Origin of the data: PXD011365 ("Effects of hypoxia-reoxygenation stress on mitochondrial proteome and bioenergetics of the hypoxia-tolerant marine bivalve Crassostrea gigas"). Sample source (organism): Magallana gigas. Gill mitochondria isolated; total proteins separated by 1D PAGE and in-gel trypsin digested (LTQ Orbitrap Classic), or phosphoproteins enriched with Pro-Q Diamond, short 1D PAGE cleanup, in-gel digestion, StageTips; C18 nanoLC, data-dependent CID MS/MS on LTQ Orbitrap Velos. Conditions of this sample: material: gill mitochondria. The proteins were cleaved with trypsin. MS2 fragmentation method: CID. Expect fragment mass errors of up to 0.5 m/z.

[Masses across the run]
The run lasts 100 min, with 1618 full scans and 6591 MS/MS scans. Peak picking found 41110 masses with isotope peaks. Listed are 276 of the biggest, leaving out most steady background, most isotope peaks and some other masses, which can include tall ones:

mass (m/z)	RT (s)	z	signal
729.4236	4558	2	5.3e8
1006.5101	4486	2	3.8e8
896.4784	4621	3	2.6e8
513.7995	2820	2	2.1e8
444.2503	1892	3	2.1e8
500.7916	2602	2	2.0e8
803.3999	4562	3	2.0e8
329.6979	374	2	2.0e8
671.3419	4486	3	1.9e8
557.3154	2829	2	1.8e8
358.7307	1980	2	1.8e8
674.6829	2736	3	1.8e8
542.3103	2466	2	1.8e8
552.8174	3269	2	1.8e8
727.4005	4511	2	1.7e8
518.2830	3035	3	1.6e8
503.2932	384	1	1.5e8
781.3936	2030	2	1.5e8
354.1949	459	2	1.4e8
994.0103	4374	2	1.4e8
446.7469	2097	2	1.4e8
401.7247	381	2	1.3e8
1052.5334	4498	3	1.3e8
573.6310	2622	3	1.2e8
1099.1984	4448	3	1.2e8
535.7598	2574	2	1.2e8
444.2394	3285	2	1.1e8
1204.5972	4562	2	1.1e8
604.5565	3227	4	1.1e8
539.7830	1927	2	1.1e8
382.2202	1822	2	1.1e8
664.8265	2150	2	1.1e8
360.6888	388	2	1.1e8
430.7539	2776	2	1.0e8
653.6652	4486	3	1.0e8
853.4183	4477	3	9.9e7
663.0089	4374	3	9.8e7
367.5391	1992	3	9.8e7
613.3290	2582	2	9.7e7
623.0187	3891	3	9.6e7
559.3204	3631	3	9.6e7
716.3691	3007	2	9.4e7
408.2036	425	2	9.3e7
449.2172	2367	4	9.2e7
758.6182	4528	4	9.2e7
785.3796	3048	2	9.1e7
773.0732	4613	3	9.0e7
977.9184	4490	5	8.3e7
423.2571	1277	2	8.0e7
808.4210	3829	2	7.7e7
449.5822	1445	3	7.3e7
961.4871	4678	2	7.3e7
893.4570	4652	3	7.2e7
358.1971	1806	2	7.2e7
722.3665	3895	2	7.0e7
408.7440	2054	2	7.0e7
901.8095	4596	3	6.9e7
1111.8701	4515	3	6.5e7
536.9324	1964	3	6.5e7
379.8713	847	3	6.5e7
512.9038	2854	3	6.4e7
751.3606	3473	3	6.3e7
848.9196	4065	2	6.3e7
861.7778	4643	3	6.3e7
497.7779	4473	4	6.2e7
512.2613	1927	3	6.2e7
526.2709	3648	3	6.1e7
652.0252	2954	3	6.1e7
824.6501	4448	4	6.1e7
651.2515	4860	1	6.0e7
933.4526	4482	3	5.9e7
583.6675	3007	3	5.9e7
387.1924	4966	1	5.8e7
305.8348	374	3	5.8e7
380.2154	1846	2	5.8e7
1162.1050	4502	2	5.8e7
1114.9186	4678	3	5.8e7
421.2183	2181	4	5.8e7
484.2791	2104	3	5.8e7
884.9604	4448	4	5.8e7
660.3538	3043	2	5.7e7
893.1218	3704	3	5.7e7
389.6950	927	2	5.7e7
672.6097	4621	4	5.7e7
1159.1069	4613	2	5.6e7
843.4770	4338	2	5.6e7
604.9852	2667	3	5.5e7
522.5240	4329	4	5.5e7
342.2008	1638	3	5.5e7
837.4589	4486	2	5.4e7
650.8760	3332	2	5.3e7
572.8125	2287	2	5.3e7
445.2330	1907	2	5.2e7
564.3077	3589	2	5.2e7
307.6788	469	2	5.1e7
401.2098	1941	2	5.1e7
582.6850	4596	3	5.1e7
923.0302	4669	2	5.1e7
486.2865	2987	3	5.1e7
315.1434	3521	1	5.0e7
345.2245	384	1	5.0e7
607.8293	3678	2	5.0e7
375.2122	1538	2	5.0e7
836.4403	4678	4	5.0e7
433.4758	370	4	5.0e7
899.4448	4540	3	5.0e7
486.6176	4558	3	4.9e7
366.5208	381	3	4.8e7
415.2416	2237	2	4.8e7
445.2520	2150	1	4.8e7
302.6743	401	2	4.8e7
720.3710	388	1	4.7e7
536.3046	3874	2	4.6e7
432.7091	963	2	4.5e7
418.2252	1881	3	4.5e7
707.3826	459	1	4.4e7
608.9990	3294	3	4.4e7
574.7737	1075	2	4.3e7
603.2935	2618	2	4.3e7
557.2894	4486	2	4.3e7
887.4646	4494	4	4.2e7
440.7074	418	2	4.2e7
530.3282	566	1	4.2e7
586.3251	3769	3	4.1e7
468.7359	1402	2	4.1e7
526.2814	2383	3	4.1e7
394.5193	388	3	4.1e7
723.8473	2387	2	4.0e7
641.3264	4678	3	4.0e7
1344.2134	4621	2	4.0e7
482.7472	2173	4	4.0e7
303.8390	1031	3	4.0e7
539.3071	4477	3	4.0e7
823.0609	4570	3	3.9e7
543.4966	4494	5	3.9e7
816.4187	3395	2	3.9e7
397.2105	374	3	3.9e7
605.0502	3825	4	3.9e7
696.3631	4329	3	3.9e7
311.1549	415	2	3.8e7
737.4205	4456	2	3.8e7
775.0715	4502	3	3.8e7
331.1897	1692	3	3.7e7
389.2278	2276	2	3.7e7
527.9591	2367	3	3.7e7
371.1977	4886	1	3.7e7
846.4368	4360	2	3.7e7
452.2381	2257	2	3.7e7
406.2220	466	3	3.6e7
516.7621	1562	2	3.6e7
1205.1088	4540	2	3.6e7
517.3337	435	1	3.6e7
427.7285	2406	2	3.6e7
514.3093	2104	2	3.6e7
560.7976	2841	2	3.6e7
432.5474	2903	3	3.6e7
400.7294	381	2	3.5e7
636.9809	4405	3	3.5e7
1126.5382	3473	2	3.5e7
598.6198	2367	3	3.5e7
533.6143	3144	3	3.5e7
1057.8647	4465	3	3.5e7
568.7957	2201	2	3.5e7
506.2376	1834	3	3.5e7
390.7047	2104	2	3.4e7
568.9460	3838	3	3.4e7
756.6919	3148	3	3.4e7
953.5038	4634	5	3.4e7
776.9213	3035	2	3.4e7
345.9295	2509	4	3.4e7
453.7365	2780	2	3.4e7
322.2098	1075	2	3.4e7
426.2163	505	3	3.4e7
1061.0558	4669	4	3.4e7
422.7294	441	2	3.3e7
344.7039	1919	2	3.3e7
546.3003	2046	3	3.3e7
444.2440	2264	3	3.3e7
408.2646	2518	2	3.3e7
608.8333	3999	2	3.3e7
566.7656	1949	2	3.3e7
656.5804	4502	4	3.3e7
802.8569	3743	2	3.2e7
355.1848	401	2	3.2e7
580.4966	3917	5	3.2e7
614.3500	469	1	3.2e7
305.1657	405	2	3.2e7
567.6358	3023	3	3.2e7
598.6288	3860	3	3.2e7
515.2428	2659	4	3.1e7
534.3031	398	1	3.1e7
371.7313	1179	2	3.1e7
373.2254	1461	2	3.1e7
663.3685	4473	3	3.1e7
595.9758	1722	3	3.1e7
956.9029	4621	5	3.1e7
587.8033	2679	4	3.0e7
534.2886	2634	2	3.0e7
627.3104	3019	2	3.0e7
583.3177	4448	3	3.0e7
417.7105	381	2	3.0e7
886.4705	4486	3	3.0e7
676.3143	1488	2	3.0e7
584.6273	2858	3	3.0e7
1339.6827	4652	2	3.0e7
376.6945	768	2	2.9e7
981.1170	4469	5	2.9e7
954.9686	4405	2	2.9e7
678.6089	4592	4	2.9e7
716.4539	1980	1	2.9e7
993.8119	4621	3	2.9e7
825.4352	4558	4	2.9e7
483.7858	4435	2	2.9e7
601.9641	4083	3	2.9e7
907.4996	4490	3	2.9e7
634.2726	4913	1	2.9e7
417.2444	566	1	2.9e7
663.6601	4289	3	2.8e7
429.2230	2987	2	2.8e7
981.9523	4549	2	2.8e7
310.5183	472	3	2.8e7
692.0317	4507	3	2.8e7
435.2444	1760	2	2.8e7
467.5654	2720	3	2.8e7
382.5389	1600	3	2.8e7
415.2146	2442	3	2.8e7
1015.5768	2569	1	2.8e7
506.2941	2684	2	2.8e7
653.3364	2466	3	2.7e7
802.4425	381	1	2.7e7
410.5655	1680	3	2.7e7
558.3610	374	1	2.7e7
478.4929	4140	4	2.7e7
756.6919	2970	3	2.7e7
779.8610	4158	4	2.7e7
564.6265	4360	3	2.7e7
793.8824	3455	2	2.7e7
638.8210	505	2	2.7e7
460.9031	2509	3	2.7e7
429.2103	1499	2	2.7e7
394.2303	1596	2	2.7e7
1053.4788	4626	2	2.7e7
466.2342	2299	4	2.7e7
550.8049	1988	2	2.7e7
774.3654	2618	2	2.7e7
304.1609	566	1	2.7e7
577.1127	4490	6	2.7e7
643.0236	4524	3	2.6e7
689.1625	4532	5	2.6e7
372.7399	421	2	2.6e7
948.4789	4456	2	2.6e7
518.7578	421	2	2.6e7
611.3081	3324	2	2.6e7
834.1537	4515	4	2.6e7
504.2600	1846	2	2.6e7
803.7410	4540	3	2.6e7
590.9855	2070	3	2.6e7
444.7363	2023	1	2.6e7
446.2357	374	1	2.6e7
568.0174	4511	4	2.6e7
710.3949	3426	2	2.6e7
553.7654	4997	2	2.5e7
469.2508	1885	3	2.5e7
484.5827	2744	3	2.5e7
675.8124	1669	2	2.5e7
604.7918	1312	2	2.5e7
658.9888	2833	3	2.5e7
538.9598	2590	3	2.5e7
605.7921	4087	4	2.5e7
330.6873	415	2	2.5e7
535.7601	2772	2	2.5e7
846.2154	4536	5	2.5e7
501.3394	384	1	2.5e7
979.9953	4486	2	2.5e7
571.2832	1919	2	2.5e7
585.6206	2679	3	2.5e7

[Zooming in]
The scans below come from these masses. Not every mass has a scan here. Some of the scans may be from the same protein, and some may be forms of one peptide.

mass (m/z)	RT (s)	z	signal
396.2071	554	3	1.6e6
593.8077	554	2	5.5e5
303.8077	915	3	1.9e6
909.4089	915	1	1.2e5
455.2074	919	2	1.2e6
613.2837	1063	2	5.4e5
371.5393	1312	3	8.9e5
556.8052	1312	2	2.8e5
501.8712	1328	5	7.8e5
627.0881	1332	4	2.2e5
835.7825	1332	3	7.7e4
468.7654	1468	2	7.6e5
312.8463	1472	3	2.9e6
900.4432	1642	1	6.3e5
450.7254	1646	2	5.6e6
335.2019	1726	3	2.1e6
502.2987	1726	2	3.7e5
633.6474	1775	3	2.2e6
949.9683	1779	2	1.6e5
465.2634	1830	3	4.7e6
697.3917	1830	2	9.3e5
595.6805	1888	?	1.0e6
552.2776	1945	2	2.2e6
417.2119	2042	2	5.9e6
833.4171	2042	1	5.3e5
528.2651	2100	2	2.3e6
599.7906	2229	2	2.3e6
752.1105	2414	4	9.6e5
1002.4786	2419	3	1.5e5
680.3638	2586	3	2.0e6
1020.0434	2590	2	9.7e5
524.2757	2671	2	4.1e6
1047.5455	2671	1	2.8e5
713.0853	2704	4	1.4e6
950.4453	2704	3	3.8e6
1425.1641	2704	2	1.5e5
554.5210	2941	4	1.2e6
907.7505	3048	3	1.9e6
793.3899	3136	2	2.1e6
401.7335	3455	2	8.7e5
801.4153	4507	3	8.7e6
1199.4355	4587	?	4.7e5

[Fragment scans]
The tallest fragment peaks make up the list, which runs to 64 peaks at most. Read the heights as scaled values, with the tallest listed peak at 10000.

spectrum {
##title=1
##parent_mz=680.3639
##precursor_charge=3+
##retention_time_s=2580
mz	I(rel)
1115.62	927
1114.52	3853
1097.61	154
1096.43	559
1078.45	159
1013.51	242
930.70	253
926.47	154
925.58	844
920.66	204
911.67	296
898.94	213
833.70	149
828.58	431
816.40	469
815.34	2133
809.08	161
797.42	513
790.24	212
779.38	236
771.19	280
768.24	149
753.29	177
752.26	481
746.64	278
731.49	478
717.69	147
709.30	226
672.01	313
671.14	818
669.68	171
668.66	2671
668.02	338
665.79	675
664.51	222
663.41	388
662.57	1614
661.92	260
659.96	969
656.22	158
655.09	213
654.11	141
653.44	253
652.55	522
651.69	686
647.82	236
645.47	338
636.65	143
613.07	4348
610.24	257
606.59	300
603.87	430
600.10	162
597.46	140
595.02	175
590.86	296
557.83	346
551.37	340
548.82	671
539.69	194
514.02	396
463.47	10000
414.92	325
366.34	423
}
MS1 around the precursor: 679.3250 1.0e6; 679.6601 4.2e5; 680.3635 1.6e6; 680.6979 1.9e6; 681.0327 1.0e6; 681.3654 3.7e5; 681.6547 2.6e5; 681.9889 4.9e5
Fragment annotation:
- 731.49: y7+
- 828.58: y8+ +P
- 925.58: y9+ +P
- 463.47: y9++
- 514.02: y10++ +T
- 613.07: y12++ +PT
- 746.64: y15++ +GPI
- 920.66: y19++
- 815.34: b9+
- 1013.51: b11+ +PT
- 1114.52: b12+ +T
- 557.83: b12++
- 797.42: b9-H2O+
- 816.40: b9+ M+1
- 926.47: y9+ M+1
- 1115.62: b12+ M+1
Likeliest peptide: AQSSSSGPIPTTPPPPPPVPK
Est. probability: 99%
Other contenders: none found
Source protein: Dihydrolipoyllysine-residue succinyltransferase component of 2-oxoglutarate dehydrogenase complex, mitochondrial (A0A8W8I7C5, Magallana gigas)

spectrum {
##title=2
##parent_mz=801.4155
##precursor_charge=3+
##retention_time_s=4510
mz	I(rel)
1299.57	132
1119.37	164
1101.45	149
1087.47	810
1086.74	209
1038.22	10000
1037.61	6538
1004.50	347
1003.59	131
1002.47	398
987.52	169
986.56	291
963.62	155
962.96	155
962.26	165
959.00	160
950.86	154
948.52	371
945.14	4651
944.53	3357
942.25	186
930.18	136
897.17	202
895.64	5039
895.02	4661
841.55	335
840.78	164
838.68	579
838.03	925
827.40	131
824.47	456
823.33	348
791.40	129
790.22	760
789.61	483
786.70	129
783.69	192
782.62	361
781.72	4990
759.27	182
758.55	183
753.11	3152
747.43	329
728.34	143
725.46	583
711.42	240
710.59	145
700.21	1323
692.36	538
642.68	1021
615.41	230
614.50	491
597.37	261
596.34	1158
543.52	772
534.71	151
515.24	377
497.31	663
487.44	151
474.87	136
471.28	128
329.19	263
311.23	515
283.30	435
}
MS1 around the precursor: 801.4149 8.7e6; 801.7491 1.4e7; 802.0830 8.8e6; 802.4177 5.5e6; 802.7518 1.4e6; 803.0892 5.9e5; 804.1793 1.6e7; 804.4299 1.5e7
Fragment annotation:
- 948.52: y9+
- 543.52: y10++ +H
- 642.68: y12++ +VV
- 700.21: y13++ +D
- 781.72: y14++ +Y
- 838.03: y15++ +L
- 895.02: y16++ +N
- 944.53: y17++ +V
- 1037.61: y18++ +W
- 1087.47: y19++ +V
- 329.19: b4+
- 515.24: b5+ +W
- 614.50: b6+ +V
- 841.55: b8+ +NL
- 1004.50: b9+ +Y
- 311.23: b4-H2O+
- 497.31: b5-H2O+
- 596.34: b6-H2O+
- 711.42: b7-NH3+
- 823.33: b8-H2O+
- 824.47: b8-NH3+
- 986.56: b9-H2O+
- 597.37: b6-H2O+ M+1
- 615.41: b6+ M+1
- 987.52: b9-H2O+ M+1
Likeliest peptide: AGTVWVNLYDVVHPQAPFGGFK
Est. probability: 99%
Other contenders: none found
Source protein: Omega-crystallin (CGI_10026868, K1R266, Magallana gigas)

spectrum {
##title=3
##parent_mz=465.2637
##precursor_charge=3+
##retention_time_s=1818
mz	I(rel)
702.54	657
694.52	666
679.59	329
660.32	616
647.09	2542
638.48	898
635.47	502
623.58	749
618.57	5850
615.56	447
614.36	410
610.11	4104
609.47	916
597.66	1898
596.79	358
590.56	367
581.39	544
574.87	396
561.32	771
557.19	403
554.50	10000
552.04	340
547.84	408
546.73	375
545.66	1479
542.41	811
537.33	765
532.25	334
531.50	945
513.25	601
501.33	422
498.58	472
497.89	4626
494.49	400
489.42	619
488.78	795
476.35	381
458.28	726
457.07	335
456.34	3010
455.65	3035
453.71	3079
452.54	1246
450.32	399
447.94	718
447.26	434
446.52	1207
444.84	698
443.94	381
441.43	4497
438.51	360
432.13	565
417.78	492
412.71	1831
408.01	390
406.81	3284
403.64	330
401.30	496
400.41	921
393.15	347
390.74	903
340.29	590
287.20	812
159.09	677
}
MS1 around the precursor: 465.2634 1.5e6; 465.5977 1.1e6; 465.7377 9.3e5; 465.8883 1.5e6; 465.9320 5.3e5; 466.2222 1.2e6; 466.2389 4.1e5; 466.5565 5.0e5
Fragment annotation:
- 542.41: y5+
- 679.59: y6+ +H
- 390.74: y7++ +T
- 441.43: y8++ +T
- 497.89: y9++ +L
- 554.50: y10++ +L
- 618.57: y11++ +Q
- 412.71: y11+++
- 647.09: y12++ +G
- 159.09: b2+ +TG
- 287.20: b3+ +Q
- 400.41: b4+ +L
- 513.25: b5+ +L
- 614.36: b6+ +T
- 545.66: y10-H2O++
- 609.47: y11-H2O++
Likeliest peptide: TGQLLTTHPNIAK
Est. probability: 99%
Other contenders: none found
Source protein: Aldehyde dehydrogenase domain-containing protein (A0A8W8MEV5, Magallana gigas)

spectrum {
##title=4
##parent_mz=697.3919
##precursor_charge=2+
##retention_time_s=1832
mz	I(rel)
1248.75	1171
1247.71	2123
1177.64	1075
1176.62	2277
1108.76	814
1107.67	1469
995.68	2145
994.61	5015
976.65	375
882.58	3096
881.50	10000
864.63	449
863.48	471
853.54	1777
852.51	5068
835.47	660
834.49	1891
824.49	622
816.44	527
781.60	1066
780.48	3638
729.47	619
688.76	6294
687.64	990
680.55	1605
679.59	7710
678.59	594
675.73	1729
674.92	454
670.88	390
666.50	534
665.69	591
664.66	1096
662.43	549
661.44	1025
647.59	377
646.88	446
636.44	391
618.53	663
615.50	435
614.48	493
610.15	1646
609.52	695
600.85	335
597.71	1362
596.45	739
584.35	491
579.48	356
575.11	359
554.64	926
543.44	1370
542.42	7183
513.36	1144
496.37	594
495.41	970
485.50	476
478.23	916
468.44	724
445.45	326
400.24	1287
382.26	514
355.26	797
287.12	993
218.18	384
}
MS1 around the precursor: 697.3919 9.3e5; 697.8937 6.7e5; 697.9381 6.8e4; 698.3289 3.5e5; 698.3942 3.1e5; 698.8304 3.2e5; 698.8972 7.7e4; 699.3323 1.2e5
Same neutral mass as scan 3, at another charge and at about the same time. The peaks in common include that scan's b4+, b5+, b6+, y5+, y6+, y10++, y11++ and y12++.
Fragment annotation:
- 218.18: y2+ +AK
- 445.45: y4+ +NI
- 542.42: y5+ +P
- 679.59: y6+ +H
- 780.48: y7+ +T
- 881.50: y8+ +T
- 994.61: y9+ +L
- 1107.67: y10+ +L
- 554.64: y10++
- 618.53: y11++ +Q
- 646.88: y12++ +G
- 287.12: b3+ +TGQ
- 400.24: b4+ +L
- 513.36: b5+ +L
- 614.48: b6+ +T
- 852.51: b8+ +TH
- 1176.62: b11+ +PNI
- 1247.71: b12+ +A
- 661.44: y6-H2O+
- 863.48: y8-H2O+
- 976.65: y9-H2O+
- 382.26: b4-H2O+
- 495.41: b5-H2O+
- 596.45: b6-H2O+
- 834.49: b8-H2O+
- 485.50: a5+
- 824.49: a8+
- 688.76: precursor-H2O++
- 543.44: y5+ M+1
- 680.55: y6+ M+1
- 781.60: y7+ M+1
- 853.54: b8+ M+1
- 882.58: y8+ M+1
- 995.68: y9+ M+1
- 1108.76: y10+ M+1
- 1177.64: b11+ M+1
- 1248.75: b12+ M+1
Likeliest peptide: TGQLLTTHPNIAK
Est. probability: 99%
Other contenders: none found
Source protein: Aldehyde dehydrogenase domain-containing protein (A0A8W8MEV5, Magallana gigas)

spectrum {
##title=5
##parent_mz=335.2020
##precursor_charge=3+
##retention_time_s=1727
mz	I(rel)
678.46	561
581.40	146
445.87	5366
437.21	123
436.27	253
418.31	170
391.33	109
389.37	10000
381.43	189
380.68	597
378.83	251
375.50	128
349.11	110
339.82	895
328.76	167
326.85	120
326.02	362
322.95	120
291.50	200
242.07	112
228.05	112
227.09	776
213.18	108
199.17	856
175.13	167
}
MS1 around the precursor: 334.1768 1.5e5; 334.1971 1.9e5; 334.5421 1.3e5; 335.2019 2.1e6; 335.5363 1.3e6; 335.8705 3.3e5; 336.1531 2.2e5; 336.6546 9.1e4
Fragment annotation:
- 678.46: y5+
- 339.82: y5++
- 389.37: y6++ +V
- 445.87: y7++ +L
- 199.17: a2+
Likeliest peptide: ILVPYKDR
Est. probability: 99%
Other contenders: none found
Source protein: Lysophosphatidic acid phosphatase type 6 (A0A8W8P0T4, Magallana gigas)

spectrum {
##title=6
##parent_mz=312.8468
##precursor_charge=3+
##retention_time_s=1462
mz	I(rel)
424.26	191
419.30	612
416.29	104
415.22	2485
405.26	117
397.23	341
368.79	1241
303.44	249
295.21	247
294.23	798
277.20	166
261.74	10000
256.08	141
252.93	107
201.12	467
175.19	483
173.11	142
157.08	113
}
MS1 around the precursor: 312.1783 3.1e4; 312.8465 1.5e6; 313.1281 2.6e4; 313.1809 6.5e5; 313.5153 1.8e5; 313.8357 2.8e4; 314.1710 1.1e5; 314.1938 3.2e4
Fragment annotation:
- 175.19: y1+ +R
- 261.74: y4++ +PHL
- 368.79: y6++ +VD
- 419.30: y7++ +T
- 201.12: b2+ +VT
- 415.22: b4+ +VD
- 397.23: b4-H2O+
- 416.29: b4+ M+1
Likeliest peptide: VTVDPHLR
Est. probability: 99%
Other contenders: none found
Source protein: Aldehyde dehydrogenase domain-containing protein (A0A8W8MEV5, Magallana gigas)

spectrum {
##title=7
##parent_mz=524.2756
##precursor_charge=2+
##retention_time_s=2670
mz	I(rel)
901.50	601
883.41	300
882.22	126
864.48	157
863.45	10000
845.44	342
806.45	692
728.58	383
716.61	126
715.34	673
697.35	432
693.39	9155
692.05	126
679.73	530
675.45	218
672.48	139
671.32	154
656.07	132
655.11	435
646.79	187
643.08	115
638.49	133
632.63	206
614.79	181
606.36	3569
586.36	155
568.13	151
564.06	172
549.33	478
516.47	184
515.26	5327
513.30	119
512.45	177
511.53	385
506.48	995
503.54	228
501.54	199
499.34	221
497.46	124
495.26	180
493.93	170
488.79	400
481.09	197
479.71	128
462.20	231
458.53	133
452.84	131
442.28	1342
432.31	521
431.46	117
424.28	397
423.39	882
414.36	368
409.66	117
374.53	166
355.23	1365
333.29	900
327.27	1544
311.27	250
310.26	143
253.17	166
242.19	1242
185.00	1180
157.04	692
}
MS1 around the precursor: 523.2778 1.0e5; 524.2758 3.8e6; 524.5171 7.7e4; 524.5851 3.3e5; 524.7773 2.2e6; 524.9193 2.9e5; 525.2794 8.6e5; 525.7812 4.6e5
Fragment annotation:
- 333.29: y2+ +WK
- 462.20: y3+ +E
- 549.33: y4+ +S
- 606.36: y5+ +G
- 693.39: y6+ +S
- 806.45: y7+ +L
- 863.45: y8+ +G
- 432.31: y8++
- 488.79: y9++ +L
- 185.00: b2+ +AL
- 242.19: b3+ +G
- 355.23: b4+ +L
- 442.28: b5+ +S
- 499.34: b6+ +G
- 715.34: b8+ +SE
- 901.50: b9+ +W
- 675.45: y6-H2O+
- 845.44: y8-H2O+
- 423.39: y8-H2O++
- 697.35: b8-H2O+
- 883.41: b9-H2O+
- 157.04: a2+
- 327.27: a4+
- 414.36: a5+
- 515.26: precursor-H2O++
- 864.48: y8+ M+1
Likeliest peptide: ALGLSGSEWK
Est. probability: 99%
Other contenders: none found
Source protein: Lysophosphatidic acid phosphatase type 6 (A0A8W8P0T4, Magallana gigas)

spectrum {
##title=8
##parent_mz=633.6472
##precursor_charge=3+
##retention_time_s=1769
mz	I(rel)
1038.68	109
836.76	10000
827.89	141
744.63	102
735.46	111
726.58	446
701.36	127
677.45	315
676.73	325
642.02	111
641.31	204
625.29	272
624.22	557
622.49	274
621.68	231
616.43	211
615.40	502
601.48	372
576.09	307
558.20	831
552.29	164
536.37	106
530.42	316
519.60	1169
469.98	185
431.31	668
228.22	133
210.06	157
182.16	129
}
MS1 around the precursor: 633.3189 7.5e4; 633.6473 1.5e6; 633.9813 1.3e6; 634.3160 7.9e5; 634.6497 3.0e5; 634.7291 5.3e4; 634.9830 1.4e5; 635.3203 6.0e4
Fragment annotation:
- 431.31: y4+
- 530.42: y5+ +V
- 601.48: y6+ +A
- 836.76: y16++
- 558.20: y16+++
- 519.60: b10-H2O++
Likeliest peptide: QVPSSGERDVNEAVGQAR
Est. probability: 90%
Other contenders: none found
Source protein: a variant or close relative of Aldehyde dehydrogenase domain-containing protein (A0A8W8MEV5, Magallana gigas)

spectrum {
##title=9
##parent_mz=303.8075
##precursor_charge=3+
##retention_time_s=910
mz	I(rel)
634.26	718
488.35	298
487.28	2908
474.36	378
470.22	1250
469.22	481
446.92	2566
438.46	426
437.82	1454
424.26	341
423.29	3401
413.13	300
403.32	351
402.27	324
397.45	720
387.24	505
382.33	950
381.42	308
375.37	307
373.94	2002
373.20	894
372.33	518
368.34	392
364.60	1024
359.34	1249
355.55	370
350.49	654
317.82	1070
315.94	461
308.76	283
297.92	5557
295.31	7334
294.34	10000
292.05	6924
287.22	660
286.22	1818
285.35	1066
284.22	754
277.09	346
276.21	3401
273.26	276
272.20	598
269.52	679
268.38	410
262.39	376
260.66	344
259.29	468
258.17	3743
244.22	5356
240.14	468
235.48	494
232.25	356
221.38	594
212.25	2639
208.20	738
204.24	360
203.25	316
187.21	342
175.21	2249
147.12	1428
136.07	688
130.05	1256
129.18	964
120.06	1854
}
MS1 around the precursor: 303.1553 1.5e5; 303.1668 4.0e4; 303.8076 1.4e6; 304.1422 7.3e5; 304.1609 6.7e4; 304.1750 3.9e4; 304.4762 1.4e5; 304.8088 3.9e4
Fragment annotation:
- 147.12: y1+ +K
- 276.21: y2+ +E
- 423.29: y3+ +F
- 212.25: y3++
- 373.94: y6++ +HAD
- 372.33: b3+ +YHA
- 487.28: b4+ +D
- 244.22: b4++
- 634.26: b5+ +F
- 317.82: b5++
- 382.33: b6++ +E
- 129.18: y1-H2O+
- 130.05: y1-NH3+
- 297.92: precursor-H2O+++
- 120.06: imm F
- 424.26: y3+ M+1
- 488.35: b4+ M+1
Likeliest peptide: YHADFEK
Est. probability: 99%
Other contenders: none found
Source protein: LIM and SH3 domain protein Lasp (CGI_10024066, K1QNP7, Magallana gigas)

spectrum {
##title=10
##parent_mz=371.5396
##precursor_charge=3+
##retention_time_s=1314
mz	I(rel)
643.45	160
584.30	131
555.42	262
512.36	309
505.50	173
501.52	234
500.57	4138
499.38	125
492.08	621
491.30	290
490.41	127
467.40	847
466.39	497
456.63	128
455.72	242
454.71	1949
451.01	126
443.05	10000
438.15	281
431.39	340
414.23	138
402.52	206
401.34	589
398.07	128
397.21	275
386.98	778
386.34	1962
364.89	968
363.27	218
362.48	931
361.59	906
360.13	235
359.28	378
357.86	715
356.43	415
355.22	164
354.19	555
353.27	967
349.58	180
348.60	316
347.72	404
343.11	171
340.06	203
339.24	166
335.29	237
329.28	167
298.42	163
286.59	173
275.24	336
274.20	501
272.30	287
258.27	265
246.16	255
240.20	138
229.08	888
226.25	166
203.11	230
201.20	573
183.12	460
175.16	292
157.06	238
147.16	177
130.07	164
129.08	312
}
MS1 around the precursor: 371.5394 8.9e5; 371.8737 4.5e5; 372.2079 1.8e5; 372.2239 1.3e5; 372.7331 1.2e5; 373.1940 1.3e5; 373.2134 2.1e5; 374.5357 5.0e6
Fragment annotation:
- 175.16: y1+ +R
- 401.34: y3+ +PE
- 357.86: y6++ +GQK
- 386.34: y7++ +G
- 443.05: y8++ +L
- 500.57: y9++ +D
- 229.08: b2+ +LD
- 402.52: y3+ M+1
Likeliest peptide: LDLGGQKPER
Est. probability: 99%
Other contenders: none found
Source protein: RAP domain-containing protein (A0A8W8NFA8, Magallana gigas)

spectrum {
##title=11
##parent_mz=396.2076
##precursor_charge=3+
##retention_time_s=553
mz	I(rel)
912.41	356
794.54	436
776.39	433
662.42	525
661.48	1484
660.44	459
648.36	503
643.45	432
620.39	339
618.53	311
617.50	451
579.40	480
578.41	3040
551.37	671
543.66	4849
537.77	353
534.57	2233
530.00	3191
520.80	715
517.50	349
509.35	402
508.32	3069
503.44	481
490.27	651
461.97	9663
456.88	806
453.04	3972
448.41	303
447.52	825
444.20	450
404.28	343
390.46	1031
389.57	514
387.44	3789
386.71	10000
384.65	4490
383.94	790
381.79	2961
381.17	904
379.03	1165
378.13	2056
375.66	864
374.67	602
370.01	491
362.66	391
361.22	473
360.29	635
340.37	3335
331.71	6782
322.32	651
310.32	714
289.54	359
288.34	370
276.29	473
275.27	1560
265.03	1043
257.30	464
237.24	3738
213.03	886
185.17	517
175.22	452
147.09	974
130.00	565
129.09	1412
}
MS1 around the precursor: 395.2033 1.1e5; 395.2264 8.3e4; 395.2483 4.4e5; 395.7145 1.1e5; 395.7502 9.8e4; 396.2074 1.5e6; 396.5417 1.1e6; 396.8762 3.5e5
Fragment annotation:
- 147.09: y1+ +K
- 275.27: y2+ +K
- 404.28: y3+ +E
- 551.37: y4+ +F
- 340.37: y5++ +Q
- 794.54: y6+ +D
- 461.97: y7++ +K
- 543.66: y8++ +Y
- 265.03: b2+ +TY
- 508.32: b4+ +KD
- 912.41: b7+ +QFE
- 456.88: b7++
- 520.80: b8++ +K
- 129.09: y1-H2O+
- 257.30: y2-H2O+
- 661.48: y5-H2O+
- 534.57: y8-H2O++
- 490.27: b4-H2O+
- 237.24: a2+
- 390.46: precursor-H2O+++
- 509.35: b4+ M+1
- 662.42: y5-H2O+ M+1
Likeliest peptide: TYKDQFEKK
Est. probability: 99%
Other contenders: none found
Source protein: Dihydrolipoyllysine-residue succinyltransferase component of 2-oxoglutarate dehydrogenase complex, mitochondrial (A0A8W8I7C5, Magallana gigas)

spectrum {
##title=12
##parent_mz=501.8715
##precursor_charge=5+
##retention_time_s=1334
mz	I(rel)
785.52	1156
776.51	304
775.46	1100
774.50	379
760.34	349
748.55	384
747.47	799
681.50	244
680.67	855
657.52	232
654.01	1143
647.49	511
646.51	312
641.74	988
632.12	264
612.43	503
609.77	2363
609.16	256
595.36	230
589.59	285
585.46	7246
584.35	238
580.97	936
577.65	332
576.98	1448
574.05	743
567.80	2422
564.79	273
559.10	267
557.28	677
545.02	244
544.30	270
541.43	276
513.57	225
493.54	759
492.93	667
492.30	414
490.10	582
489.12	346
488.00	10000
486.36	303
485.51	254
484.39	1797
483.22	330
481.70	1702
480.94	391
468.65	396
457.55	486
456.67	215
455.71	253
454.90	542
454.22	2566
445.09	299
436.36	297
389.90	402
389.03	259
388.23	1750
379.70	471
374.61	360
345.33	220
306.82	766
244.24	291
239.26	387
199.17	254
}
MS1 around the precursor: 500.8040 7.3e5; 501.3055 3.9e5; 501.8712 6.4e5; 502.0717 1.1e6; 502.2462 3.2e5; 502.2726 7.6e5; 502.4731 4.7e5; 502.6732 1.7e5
Fragment annotation:
- 244.24: y2+ +PK
- 612.43: y6+
- 680.67: y13++
- 454.22: y13+++
- 576.98: y17+++
- 641.74: y19+++ +PP
- 584.35: b6+
Likeliest peptide: APASEKPPPAAEPPKEPAKPAEAPK
Est. probability: 98%
Other contenders: none found
Source protein: a variant or close relative of Dihydrolipoyllysine-residue succinyltransferase component of 2-oxoglutarate dehydrogenase complex, mitochondrial (A0A8W8I7C5, Magallana gigas)

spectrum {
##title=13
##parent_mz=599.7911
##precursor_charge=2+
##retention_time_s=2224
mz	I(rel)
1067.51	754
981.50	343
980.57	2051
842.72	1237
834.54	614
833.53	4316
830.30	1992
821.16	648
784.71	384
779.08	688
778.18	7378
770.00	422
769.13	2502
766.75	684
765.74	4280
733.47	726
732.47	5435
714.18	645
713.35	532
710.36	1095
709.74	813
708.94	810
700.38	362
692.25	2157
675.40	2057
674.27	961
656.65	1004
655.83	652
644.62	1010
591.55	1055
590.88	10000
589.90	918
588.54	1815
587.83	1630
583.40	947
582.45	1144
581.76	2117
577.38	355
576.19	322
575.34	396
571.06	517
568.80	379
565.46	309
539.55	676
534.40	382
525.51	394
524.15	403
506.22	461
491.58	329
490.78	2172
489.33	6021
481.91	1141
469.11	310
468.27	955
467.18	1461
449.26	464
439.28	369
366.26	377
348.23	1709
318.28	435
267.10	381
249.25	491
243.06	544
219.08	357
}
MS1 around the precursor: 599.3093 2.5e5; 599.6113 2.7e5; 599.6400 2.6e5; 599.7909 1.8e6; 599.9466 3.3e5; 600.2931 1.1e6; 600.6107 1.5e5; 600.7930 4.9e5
Fragment annotation:
- 489.33: y5+
- 588.54: y6+ +V
- 675.40: y7+ +S
- 732.47: y8+ +G
- 833.53: y9+ +T
- 980.57: y10+ +F
- 490.78: y10++
- 1067.51: y11+ +S
- 534.40: y11++
- 219.08: b2+ +MS
- 366.26: b3+ +F
- 467.18: b4+ +T
- 524.15: b5+ +G
- 710.36: b7+ +SV
- 481.91: y10-H2O++
- 348.23: b3-H2O+
- 449.26: b4-H2O+
- 506.22: b5-H2O+
- 439.28: a4+
- 590.88: precursor-H2O++
- 733.47: y8+ M+1
- 834.54: y9+ M+1
- 981.50: y10+ M+1
Likeliest peptide: MSFTGSVPTGSK
Est. probability: 99%
Other contenders: none found
Source protein: Aldehyde dehydrogenase domain-containing protein (A0A8W8MEV5, Magallana gigas)

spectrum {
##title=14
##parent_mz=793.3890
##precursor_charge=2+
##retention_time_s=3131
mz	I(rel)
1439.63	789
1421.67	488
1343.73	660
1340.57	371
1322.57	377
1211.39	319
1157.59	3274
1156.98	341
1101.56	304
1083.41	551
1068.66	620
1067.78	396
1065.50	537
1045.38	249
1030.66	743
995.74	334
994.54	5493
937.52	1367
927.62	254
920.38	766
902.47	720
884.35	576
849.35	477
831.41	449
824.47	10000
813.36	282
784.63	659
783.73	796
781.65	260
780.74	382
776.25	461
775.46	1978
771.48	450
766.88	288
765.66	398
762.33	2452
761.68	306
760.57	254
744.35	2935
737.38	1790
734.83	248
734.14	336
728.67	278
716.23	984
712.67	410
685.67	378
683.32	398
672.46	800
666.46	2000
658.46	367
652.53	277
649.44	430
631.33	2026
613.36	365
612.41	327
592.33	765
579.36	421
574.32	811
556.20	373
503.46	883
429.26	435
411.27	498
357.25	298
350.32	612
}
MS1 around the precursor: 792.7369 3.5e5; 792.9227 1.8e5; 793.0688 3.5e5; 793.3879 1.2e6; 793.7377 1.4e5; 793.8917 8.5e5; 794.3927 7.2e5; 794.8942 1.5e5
Fragment annotation:
- 503.46: y4+
- 666.46: y5+ +Y
- 737.38: y6+ +A
- 824.47: y7+ +S
- 937.52: y8+ +I
- 994.54: y9+ +G
- 1157.59: y10+ +Y
- 579.36: y10++
- 1343.73: y12+ +GE
- 672.46: y12++
- 429.26: b4+
- 592.33: b5+ +Y
- 762.33: b7+ +GI
- 849.35: b8+ +S
- 1083.41: b10+ +AY
- 1340.57: b12+ +QE
- 357.25: y3-H2O+
- 411.27: b4-H2O+
- 574.32: b5-H2O+
- 631.33: b6-H2O+
- 744.35: b7-H2O+
- 831.41: b8-H2O+
- 902.47: b9-H2O+
- 1065.50: b10-H2O+
- 1322.57: b12-H2O+
- 1421.67: b13-H2O+
Likeliest peptide: ELGEYGISAYQEVK
Est. probability: 99%
Other contenders: none found
Source protein: Omega-crystallin (CGI_10026868, K1R266, Magallana gigas)

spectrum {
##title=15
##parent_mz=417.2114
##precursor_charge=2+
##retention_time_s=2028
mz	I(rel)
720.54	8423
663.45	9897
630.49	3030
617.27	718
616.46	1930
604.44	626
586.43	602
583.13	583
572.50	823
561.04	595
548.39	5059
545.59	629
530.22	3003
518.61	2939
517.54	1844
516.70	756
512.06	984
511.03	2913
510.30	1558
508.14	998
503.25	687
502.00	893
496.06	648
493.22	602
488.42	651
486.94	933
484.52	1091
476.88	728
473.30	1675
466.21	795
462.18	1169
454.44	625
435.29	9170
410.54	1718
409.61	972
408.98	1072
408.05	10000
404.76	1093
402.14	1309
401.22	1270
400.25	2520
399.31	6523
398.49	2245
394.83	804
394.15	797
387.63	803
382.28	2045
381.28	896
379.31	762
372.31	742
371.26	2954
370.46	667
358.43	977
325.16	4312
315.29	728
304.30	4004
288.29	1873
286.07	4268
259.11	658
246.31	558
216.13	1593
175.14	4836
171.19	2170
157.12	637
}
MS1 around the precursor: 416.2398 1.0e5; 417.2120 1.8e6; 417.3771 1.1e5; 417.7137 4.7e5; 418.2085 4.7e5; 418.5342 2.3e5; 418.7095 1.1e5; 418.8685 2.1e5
Fragment annotation:
- 175.14: y1+ +R
- 304.30: y2+ +E
- 435.29: y3+ +M
- 548.39: y4+ +L
- 663.45: y5+ +D
- 720.54: y6+ +G
- 171.19: b2+ +LG
- 286.07: b3+ +D
- 399.31: b4+ +L
- 530.22: b5+ +M
- 157.12: y1-H2O+
- 381.28: b4-H2O+
- 408.05: precursor-H2O++
Likeliest peptide: LGDLMER
Est. probability: 99%
Other contenders: none found
Source protein: Omega-crystallin (CGI_10026868, K1R266, Magallana gigas)

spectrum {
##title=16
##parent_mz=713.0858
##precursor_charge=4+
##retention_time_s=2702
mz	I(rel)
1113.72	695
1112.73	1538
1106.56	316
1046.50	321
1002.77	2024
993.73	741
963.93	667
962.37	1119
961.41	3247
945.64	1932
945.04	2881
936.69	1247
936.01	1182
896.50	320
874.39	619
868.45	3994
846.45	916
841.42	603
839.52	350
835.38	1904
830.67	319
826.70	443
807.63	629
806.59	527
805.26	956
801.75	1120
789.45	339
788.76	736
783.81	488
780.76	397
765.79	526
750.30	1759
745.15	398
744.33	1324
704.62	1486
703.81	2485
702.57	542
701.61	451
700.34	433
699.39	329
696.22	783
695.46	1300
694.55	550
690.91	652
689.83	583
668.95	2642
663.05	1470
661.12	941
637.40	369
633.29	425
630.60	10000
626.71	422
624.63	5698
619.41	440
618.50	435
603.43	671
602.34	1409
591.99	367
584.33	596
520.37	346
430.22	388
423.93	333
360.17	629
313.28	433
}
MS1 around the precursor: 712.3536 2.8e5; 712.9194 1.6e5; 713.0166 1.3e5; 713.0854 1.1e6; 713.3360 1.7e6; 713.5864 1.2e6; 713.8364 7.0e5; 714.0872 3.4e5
Fragment annotation:
- 695.46: y5+
- 661.12: y11++
- 839.52: y14++ +TQQ
- 896.50: y15++ +N
- 945.04: y16++ +P
- 630.60: y16+++
- 1002.77: y17++ +D
- 668.95: y17+++
- 750.30: y19+++ +PF
- 430.22: b4+
- 602.34: b6+ +GD
- 699.39: b7+ +P
- 846.45: b8+ +F
- 961.41: b9+ +D
- 637.40: b12++ +PNT
- 936.01: y16-H2O++
- 624.63: y16-H2O+++
- 603.43: b6+ M+1
- 962.37: b9+ M+1
Likeliest peptide: TQVTGDPFDPNTQQGPQVDEEQYKK
Est. probability: 99%
Other contenders: none found
Source protein: Omega-crystallin (CGI_10026868, K1R266, Magallana gigas)

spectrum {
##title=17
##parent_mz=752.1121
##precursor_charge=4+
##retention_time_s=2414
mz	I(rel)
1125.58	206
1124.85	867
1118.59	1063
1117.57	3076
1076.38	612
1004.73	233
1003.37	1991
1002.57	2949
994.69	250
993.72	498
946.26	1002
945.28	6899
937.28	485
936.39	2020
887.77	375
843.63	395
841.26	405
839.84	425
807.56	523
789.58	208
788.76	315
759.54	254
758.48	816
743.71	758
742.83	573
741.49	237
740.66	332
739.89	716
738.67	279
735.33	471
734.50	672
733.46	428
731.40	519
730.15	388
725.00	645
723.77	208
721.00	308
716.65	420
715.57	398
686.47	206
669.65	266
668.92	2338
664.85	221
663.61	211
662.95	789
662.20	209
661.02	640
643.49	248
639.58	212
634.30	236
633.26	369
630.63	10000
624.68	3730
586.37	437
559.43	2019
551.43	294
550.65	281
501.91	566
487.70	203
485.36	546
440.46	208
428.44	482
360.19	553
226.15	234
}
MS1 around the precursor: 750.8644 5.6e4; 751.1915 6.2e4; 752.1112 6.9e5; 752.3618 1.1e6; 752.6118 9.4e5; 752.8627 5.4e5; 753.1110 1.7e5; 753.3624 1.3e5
Against scan 16, the neutral mass is about 156.11 Da heavier. Recurring here: scan 16's y16++, y16+++ and y17+++. Shifted by that mass, divided by the ion's charge: that scan's b4+ to 586.37 (b5+ here), b6+ to 758.48 (b7+ here), b9+ to 1117.57 (b10+ here), b12++ to 715.57 (b13++ here).
Fragment annotation:
- 945.28: y16++
- 630.63: y16+++
- 668.92: y17+++ +D
- 1124.85: y19++ +PF
- 485.36: b4+
- 586.37: b5+ +T
- 643.49: b6+ +G
- 758.48: b7+ +D
- 1117.57: b10+ +PFD
- 559.43: b10++
- 715.57: b13++ +PNT
- 843.63: b15++ +QQ
- 624.68: y16-H2O+++
- 936.39: y16-H2O++ or y16-NH3++
- 1002.57: b9+ or y17++
- 759.54: b7+ M+1
- 1118.59: b10+ M+1
Likeliest peptide: RTQVTGDPFDPNTQQGPQVDEEQYKK
Est. probability: 90%
Other contenders: none found
Source protein: Omega-crystallin (CGI_10026868, K1R266, Magallana gigas)

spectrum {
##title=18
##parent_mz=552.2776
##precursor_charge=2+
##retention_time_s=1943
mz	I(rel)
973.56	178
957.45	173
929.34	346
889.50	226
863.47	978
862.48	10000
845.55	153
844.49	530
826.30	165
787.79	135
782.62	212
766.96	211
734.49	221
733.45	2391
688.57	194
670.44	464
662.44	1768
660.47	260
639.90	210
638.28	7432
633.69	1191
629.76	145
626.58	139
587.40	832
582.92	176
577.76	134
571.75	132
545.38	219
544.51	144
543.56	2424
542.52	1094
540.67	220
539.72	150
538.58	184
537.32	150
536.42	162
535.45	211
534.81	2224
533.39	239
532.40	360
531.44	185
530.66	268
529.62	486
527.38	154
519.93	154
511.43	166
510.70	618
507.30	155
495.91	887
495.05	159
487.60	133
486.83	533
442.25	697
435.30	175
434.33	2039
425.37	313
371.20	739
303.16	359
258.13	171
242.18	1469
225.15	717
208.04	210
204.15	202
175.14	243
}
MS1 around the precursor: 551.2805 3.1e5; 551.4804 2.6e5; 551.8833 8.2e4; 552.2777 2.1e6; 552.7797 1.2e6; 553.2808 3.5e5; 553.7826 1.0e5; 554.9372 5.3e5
Fragment annotation:
- 175.14: y1+ +R
- 303.16: y2+ +Q
- 434.33: y3+ +M
- 662.44: y5+ +LD
- 733.45: y6+ +A
- 862.48: y7+ +E
- 495.91: y8++ +Q
- 242.18: b2+ +IQ
- 371.20: b3+ +E
- 442.25: b4+ +A
- 670.44: b6+ +LD
- 929.34: b8+ +MQ
- 844.49: y7-H2O+
- 486.83: y8-H2O++
- 225.15: b2-NH3+
- 425.37: b4-NH3+
- 543.56: precursor-H2O++
- 435.30: y3+ M+1
- 734.49: y6+ M+1
- 845.55: y7-H2O+ M+1
- 863.47: y7+ M+1
Likeliest peptide: IQEALDMQR
Est. probability: 99%
Other contenders: none found
Source protein: MICOS complex subunit MIC60 (A0A8W8IMY3, Magallana gigas)

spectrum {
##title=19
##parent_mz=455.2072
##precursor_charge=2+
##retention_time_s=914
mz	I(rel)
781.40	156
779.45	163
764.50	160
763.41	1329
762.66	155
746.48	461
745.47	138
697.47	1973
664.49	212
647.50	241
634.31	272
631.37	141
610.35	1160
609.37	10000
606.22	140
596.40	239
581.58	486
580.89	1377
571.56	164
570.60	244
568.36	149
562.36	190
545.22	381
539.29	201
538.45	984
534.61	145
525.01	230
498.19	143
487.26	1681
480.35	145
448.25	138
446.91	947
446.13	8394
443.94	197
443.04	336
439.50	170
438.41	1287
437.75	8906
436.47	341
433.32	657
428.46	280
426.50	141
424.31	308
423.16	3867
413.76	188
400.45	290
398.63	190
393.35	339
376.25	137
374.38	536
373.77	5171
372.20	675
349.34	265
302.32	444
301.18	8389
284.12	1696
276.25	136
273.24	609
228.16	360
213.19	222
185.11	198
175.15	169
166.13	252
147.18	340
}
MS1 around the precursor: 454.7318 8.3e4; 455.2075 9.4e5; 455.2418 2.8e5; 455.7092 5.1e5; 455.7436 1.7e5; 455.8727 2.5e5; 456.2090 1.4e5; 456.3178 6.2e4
Same neutral mass as scan 9, at another charge and at about the same time. Shared peaks include scan 9's b3+, b4+, b5+, y1+, y3+ and y6++.
Fragment annotation:
- 147.18: y1+ +K
- 423.16: y3+ +FE
- 538.45: y4+ +D
- 609.37: y5+ +A
- 746.48: y6+ +H
- 373.77: y6++
- 301.18: b2+ +YH
- 372.20: b3+ +A
- 487.26: b4+ +D
- 634.31: b5+ +F
- 763.41: b6+ +E
- 284.12: b2-NH3+
- 273.24: a2+
- 446.13: precursor-H2O++
- 424.31: y3+ M+1
- 539.29: y4+ M+1
- 610.35: y5+ M+1
- 764.50: b6+ M+1
Likeliest peptide: YHADFEK
Est. probability: 99%
Other contenders: none found
Source protein: LIM and SH3 domain protein Lasp (CGI_10024066, K1QNP7, Magallana gigas)

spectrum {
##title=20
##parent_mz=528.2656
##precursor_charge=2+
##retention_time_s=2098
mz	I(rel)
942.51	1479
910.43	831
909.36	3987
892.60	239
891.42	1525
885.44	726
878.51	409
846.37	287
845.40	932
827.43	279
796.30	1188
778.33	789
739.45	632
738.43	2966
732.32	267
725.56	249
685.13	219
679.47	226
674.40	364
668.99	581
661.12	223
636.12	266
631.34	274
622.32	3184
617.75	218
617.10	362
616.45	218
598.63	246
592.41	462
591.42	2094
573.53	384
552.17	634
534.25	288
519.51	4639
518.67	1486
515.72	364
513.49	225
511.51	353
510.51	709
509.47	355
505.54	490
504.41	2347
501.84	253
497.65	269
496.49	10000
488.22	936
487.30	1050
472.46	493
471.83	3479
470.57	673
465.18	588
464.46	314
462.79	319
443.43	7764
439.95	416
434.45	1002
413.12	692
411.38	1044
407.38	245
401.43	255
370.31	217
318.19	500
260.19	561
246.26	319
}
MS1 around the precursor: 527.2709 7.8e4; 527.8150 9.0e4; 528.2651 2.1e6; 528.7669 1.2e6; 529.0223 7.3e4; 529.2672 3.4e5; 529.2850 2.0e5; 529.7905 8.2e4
Fragment annotation:
- 260.19: y2+ +IK
- 407.38: y3+ +F
- 504.41: y4+ +P
- 591.42: y5+ +S
- 738.43: y6+ +M(ox)
- 885.44: y7+ +M(ox)
- 443.43: y7++
- 942.51: y8+ +G
- 471.83: y8++
- 318.19: b3+ +LGM(ox)
- 465.18: b4+ +M(ox)
- 552.17: b5+ +S
- 796.30: b7+ +PF
- 909.36: b8+ +I
- 487.30: y4-NH3+
- 434.45: y7-H2O++
- 534.25: b5-H2O+
- 631.34: b6-H2O+
- 778.33: b7-H2O+
- 891.42: b8-H2O+
- 519.51: precursor-H2O++
- 505.54: y4+ M+1
- 592.41: y5+ M+1
- 739.45: y6+ M+1
- 892.60: b8-H2O+ M+1
- 910.43: b8+ M+1
Likeliest peptide: LGM(ox)M(ox)SPFIK
Est. probability: 99%
Other contenders: none found
Source protein: Dihydrolipoyllysine-residue succinyltransferase component of 2-oxoglutarate dehydrogenase complex, mitochondrial (A0A8W8I7C5, Magallana gigas)

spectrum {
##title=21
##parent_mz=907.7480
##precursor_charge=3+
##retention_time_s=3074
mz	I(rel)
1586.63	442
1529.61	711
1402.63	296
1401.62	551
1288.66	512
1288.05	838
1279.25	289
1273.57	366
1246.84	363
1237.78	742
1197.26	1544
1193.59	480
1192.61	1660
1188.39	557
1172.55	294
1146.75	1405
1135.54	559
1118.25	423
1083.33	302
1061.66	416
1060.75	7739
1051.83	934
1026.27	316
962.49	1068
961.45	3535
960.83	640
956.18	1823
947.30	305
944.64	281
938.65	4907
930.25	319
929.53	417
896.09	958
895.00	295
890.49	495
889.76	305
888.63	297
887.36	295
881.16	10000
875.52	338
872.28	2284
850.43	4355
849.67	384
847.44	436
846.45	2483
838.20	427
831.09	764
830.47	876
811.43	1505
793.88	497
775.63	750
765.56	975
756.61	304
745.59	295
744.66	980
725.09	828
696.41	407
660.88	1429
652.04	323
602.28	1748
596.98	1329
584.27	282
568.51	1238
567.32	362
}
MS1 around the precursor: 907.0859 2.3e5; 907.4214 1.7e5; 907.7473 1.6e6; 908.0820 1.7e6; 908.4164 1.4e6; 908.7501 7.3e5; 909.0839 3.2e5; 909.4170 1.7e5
Relative to scan 16, the neutral mass is about 128.09 Da lighter. Shared peaks include that scan's b6+, b8+ and b9+. Shifted by that mass, divided by the ion's charge: that scan's y5+ to 567.32 (y4+ here), y11++ to 596.98 (y10++ here), y14++ to 775.63 (y13++ here), y16++ to 881.16 (y15++ here), y17++ to 938.65 (y16++ here).
Fragment annotation:
- 567.32: y4+
- 696.41: y5+ +E
- 811.43: y6+ +D
- 1135.54: y9+ +PQV
- 568.51: y9++
- 1192.61: y10+ +G
- 596.98: y10++
- 660.88: y11++ +Q
- 725.09: y12++ +Q
- 775.63: y13++ +T
- 881.16: y15++ +PN
- 938.65: y16++ +D
- 1060.75: y18++ +PF
- 1118.25: y19++ +D
- 1146.75: y20++ +G
- 1197.26: y21++ +T
- 1246.84: y22++ +V
- 602.28: b6+
- 846.45: b8+ +PF
- 961.45: b9+ +D
- 1172.55: b11+ +PN
- 1273.57: b12+ +T
- 1401.62: b13+ +Q
- 1529.61: b14+ +Q
- 765.56: b14++
- 1586.63: b15+ +G
- 793.88: b15++
- 956.18: b18++ +PQV
- 1288.05: b23++
- 584.27: b6-H2O+
- 1279.25: b23-H2O++
- 847.44: b8+ M+1
- 962.49: b9+ M+1
- 1193.59: y10+ M+1
- 1402.63: b13+ M+1
Likeliest peptide: TQVTGDPFDPNTQQGPQVDEEQYK
Est. probability: 99%
Other contenders: none found
Source protein: Omega-crystallin (CGI_10026868, K1R266, Magallana gigas)

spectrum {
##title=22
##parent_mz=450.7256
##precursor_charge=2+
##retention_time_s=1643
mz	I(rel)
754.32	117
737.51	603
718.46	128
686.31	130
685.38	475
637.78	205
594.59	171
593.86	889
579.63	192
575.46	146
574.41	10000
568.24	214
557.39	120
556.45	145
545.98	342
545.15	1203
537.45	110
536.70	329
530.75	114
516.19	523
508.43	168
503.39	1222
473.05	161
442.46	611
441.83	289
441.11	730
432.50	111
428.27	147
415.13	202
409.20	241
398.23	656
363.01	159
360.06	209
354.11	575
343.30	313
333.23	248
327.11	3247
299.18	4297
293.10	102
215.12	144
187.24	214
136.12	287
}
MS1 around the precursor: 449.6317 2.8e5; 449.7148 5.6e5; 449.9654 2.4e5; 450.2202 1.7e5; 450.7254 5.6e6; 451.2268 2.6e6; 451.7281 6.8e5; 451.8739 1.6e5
Fragment annotation:
- 333.23: y3+ +ADK
- 503.39: y5+ +GL
- 574.41: y6+ +A
- 737.51: y7+ +Y
- 327.11: b2+ +YY
- 398.23: b3+ +A
- 568.24: b5+ +GL
- 299.18: a2+
- 441.83: precursor-H2O++
- 575.46: y6+ M+1
Likeliest peptide: YYAGLADK
Est. probability: 99%
Other contenders: none found
Source protein: Omega-crystallin (CGI_10026868, K1R266, Magallana gigas)

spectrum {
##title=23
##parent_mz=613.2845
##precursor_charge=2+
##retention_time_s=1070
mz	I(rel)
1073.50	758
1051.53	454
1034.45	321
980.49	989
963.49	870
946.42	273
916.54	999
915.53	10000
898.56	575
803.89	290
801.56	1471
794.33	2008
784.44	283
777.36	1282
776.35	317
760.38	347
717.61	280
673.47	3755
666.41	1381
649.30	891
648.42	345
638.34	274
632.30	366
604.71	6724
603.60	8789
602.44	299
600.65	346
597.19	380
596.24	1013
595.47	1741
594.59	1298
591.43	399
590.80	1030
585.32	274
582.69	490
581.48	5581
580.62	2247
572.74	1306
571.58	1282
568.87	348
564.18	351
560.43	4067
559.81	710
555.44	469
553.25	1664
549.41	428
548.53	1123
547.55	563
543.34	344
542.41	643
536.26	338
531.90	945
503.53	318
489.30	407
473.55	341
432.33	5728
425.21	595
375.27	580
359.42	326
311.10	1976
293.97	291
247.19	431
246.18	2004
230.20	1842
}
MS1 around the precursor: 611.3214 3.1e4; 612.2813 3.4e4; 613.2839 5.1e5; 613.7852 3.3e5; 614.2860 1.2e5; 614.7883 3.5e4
Fragment annotation:
- 246.18: y2+ +AR
- 375.27: y3+ +E
- 432.33: y4+ +G
- 560.43: y5+ +Q
- 673.47: y6+ +L
- 801.56: y7+ +Q
- 915.53: y8+ +N
- 531.90: y9++ +M(ox)
- 311.10: b2+ +YM(ox)
- 425.21: b3+ +N
- 553.25: b4+ +Q
- 666.41: b5+ +L
- 794.33: b6+ +Q
- 980.49: b8+ +GE
- 1051.53: b9+ +A
- 542.41: y5-H2O+
- 784.44: y7-NH3+
- 898.56: y8-NH3+
- 536.26: b4-NH3+
- 648.42: b5-H2O+
- 649.30: b5-NH3+
- 776.35: b6-H2O+
- 777.36: b6-NH3+
- 963.49: b8-NH3+
- 1034.45: b9-NH3+
- 638.34: a5+
- 916.54: y8+ M+1
Likeliest peptide: YM(ox)NQLQGEAR
Est. probability: 99%
Other contenders: none found
Source protein: MICOS complex subunit MIC60 (A0A8W8IMY3, Magallana gigas)

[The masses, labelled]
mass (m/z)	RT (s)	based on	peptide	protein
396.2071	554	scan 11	TYKDQFEKK	Dihydrolipoyllysine-residue succinyltransferase component of 2-oxoglutarate dehydrogenase complex, mitochondrial (A0A8W8I7C5)
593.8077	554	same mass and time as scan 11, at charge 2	TYKDQFEKK	Dihydrolipoyllysine-residue succinyltransferase component of 2-oxoglutarate dehydrogenase complex, mitochondrial (A0A8W8I7C5)
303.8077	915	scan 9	YHADFEK	LIM and SH3 domain protein Lasp (K1QNP7)
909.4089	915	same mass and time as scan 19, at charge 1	YHADFEK	LIM and SH3 domain protein Lasp (K1QNP7)
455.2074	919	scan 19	YHADFEK	LIM and SH3 domain protein Lasp (K1QNP7)
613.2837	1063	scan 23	YM(ox)NQLQGEAR	MICOS complex subunit MIC60 (A0A8W8IMY3)
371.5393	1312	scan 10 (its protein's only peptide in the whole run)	LDLGGQKPER	RAP domain-containing protein (A0A8W8NFA8) (rests on one peptide)
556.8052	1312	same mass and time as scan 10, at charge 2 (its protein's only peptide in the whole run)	LDLGGQKPER	RAP domain-containing protein (A0A8W8NFA8) (rests on one peptide)
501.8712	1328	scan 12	APASEKPPPAAEPPKEPAKPAEAPK	a variant or close relative of Dihydrolipoyllysine-residue succinyltransferase component of 2-oxoglutarate dehydrogenase complex, mitochondrial (A0A8W8I7C5)
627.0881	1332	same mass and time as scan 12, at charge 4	APASEKPPPAAEPPKEPAKPAEAPK	a variant or close relative of Dihydrolipoyllysine-residue succinyltransferase component of 2-oxoglutarate dehydrogenase complex, mitochondrial (A0A8W8I7C5)
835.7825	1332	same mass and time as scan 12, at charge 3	APASEKPPPAAEPPKEPAKPAEAPK	a variant or close relative of Dihydrolipoyllysine-residue succinyltransferase component of 2-oxoglutarate dehydrogenase complex, mitochondrial (A0A8W8I7C5)
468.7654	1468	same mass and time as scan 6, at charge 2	VTVDPHLR	Aldehyde dehydrogenase domain-containing protein (A0A8W8MEV5)
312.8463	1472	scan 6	VTVDPHLR	Aldehyde dehydrogenase domain-containing protein (A0A8W8MEV5)
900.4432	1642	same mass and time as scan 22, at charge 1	YYAGLADK	Omega-crystallin (K1R266)
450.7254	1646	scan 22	YYAGLADK	Omega-crystallin (K1R266)
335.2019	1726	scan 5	ILVPYKDR	Lysophosphatidic acid phosphatase type 6 (A0A8W8P0T4)
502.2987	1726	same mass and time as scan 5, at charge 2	ILVPYKDR	Lysophosphatidic acid phosphatase type 6 (A0A8W8P0T4)
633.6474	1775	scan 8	QVPSSGERDVNEAVGQAR	a variant or close relative of Aldehyde dehydrogenase domain-containing protein (A0A8W8MEV5)
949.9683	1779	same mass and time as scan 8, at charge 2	QVPSSGERDVNEAVGQAR	a variant or close relative of Aldehyde dehydrogenase domain-containing protein (A0A8W8MEV5)
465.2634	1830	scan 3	TGQLLTTHPNIAK	Aldehyde dehydrogenase domain-containing protein (A0A8W8MEV5)
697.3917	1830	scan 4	TGQLLTTHPNIAK	Aldehyde dehydrogenase domain-containing protein (A0A8W8MEV5)
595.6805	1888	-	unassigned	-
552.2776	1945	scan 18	IQEALDMQR	MICOS complex subunit MIC60 (A0A8W8IMY3)
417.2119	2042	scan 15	LGDLMER	Omega-crystallin (K1R266)
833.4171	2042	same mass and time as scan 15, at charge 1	LGDLMER	Omega-crystallin (K1R266)
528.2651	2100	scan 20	LGM(ox)M(ox)SPFIK	Dihydrolipoyllysine-residue succinyltransferase component of 2-oxoglutarate dehydrogenase complex, mitochondrial (A0A8W8I7C5)
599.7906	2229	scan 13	MSFTGSVPTGSK	Aldehyde dehydrogenase domain-containing protein (A0A8W8MEV5)
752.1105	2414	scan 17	RTQVTGDPFDPNTQQGPQVDEEQYKK	Omega-crystallin (K1R266)
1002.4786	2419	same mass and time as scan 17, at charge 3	RTQVTGDPFDPNTQQGPQVDEEQYKK	Omega-crystallin (K1R266)
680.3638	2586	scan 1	AQSSSSGPIPTTPPPPPPVPK	Dihydrolipoyllysine-residue succinyltransferase component of 2-oxoglutarate dehydrogenase complex, mitochondrial (A0A8W8I7C5)
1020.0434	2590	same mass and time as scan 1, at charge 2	AQSSSSGPIPTTPPPPPPVPK	Dihydrolipoyllysine-residue succinyltransferase component of 2-oxoglutarate dehydrogenase complex, mitochondrial (A0A8W8I7C5)
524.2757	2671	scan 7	ALGLSGSEWK	Lysophosphatidic acid phosphatase type 6 (A0A8W8P0T4)
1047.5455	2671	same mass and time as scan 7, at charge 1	ALGLSGSEWK	Lysophosphatidic acid phosphatase type 6 (A0A8W8P0T4)
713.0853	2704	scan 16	TQVTGDPFDPNTQQGPQVDEEQYKK	Omega-crystallin (K1R266)
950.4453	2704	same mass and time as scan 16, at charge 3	TQVTGDPFDPNTQQGPQVDEEQYKK	Omega-crystallin (K1R266)
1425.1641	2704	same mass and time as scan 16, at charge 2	TQVTGDPFDPNTQQGPQVDEEQYKK	Omega-crystallin (K1R266)
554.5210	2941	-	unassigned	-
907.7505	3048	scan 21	TQVTGDPFDPNTQQGPQVDEEQYK	Omega-crystallin (K1R266)
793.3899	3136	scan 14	ELGEYGISAYQEVK	Omega-crystallin (K1R266)
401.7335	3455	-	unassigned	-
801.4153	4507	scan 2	AGTVWVNLYDVVHPQAPFGGFK	Omega-crystallin (K1R266)
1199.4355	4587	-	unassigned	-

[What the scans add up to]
- Scans 1, 11, 12 and 20: 4 peptides of Dihydrolipoyllysine-residue succinyltransferase component of 2-oxoglutarate dehydrogenase complex, mitochondrial (A0A8W8I7C5, Magallana gigas) or of its close relatives.
- Scans 2, 14, 15, 16, 17, 21 and 22: 7 peptides of Omega-crystallin (CGI_10026868, K1R266, Magallana gigas). These scans cover residues 87-93, 126-133, 322-347, 443-464 and 471-484 of its 572 residues.
- Scans 3, 4, 6, 8 and 13: 4 peptides of Aldehyde dehydrogenase domain-containing protein (A0A8W8MEV5, Magallana gigas) or of its close relatives.
- Scans 5 and 7: 2 peptides of Lysophosphatidic acid phosphatase type 6 (A0A8W8P0T4, Magallana gigas). These scans cover residues 253-262 and 287-294 of its 479 residues.
- Scans 18 and 23: 2 peptides of MICOS complex subunit MIC60 (A0A8W8IMY3, Magallana gigas). These scans cover residues 371-379 and 646-655 of its 691 residues.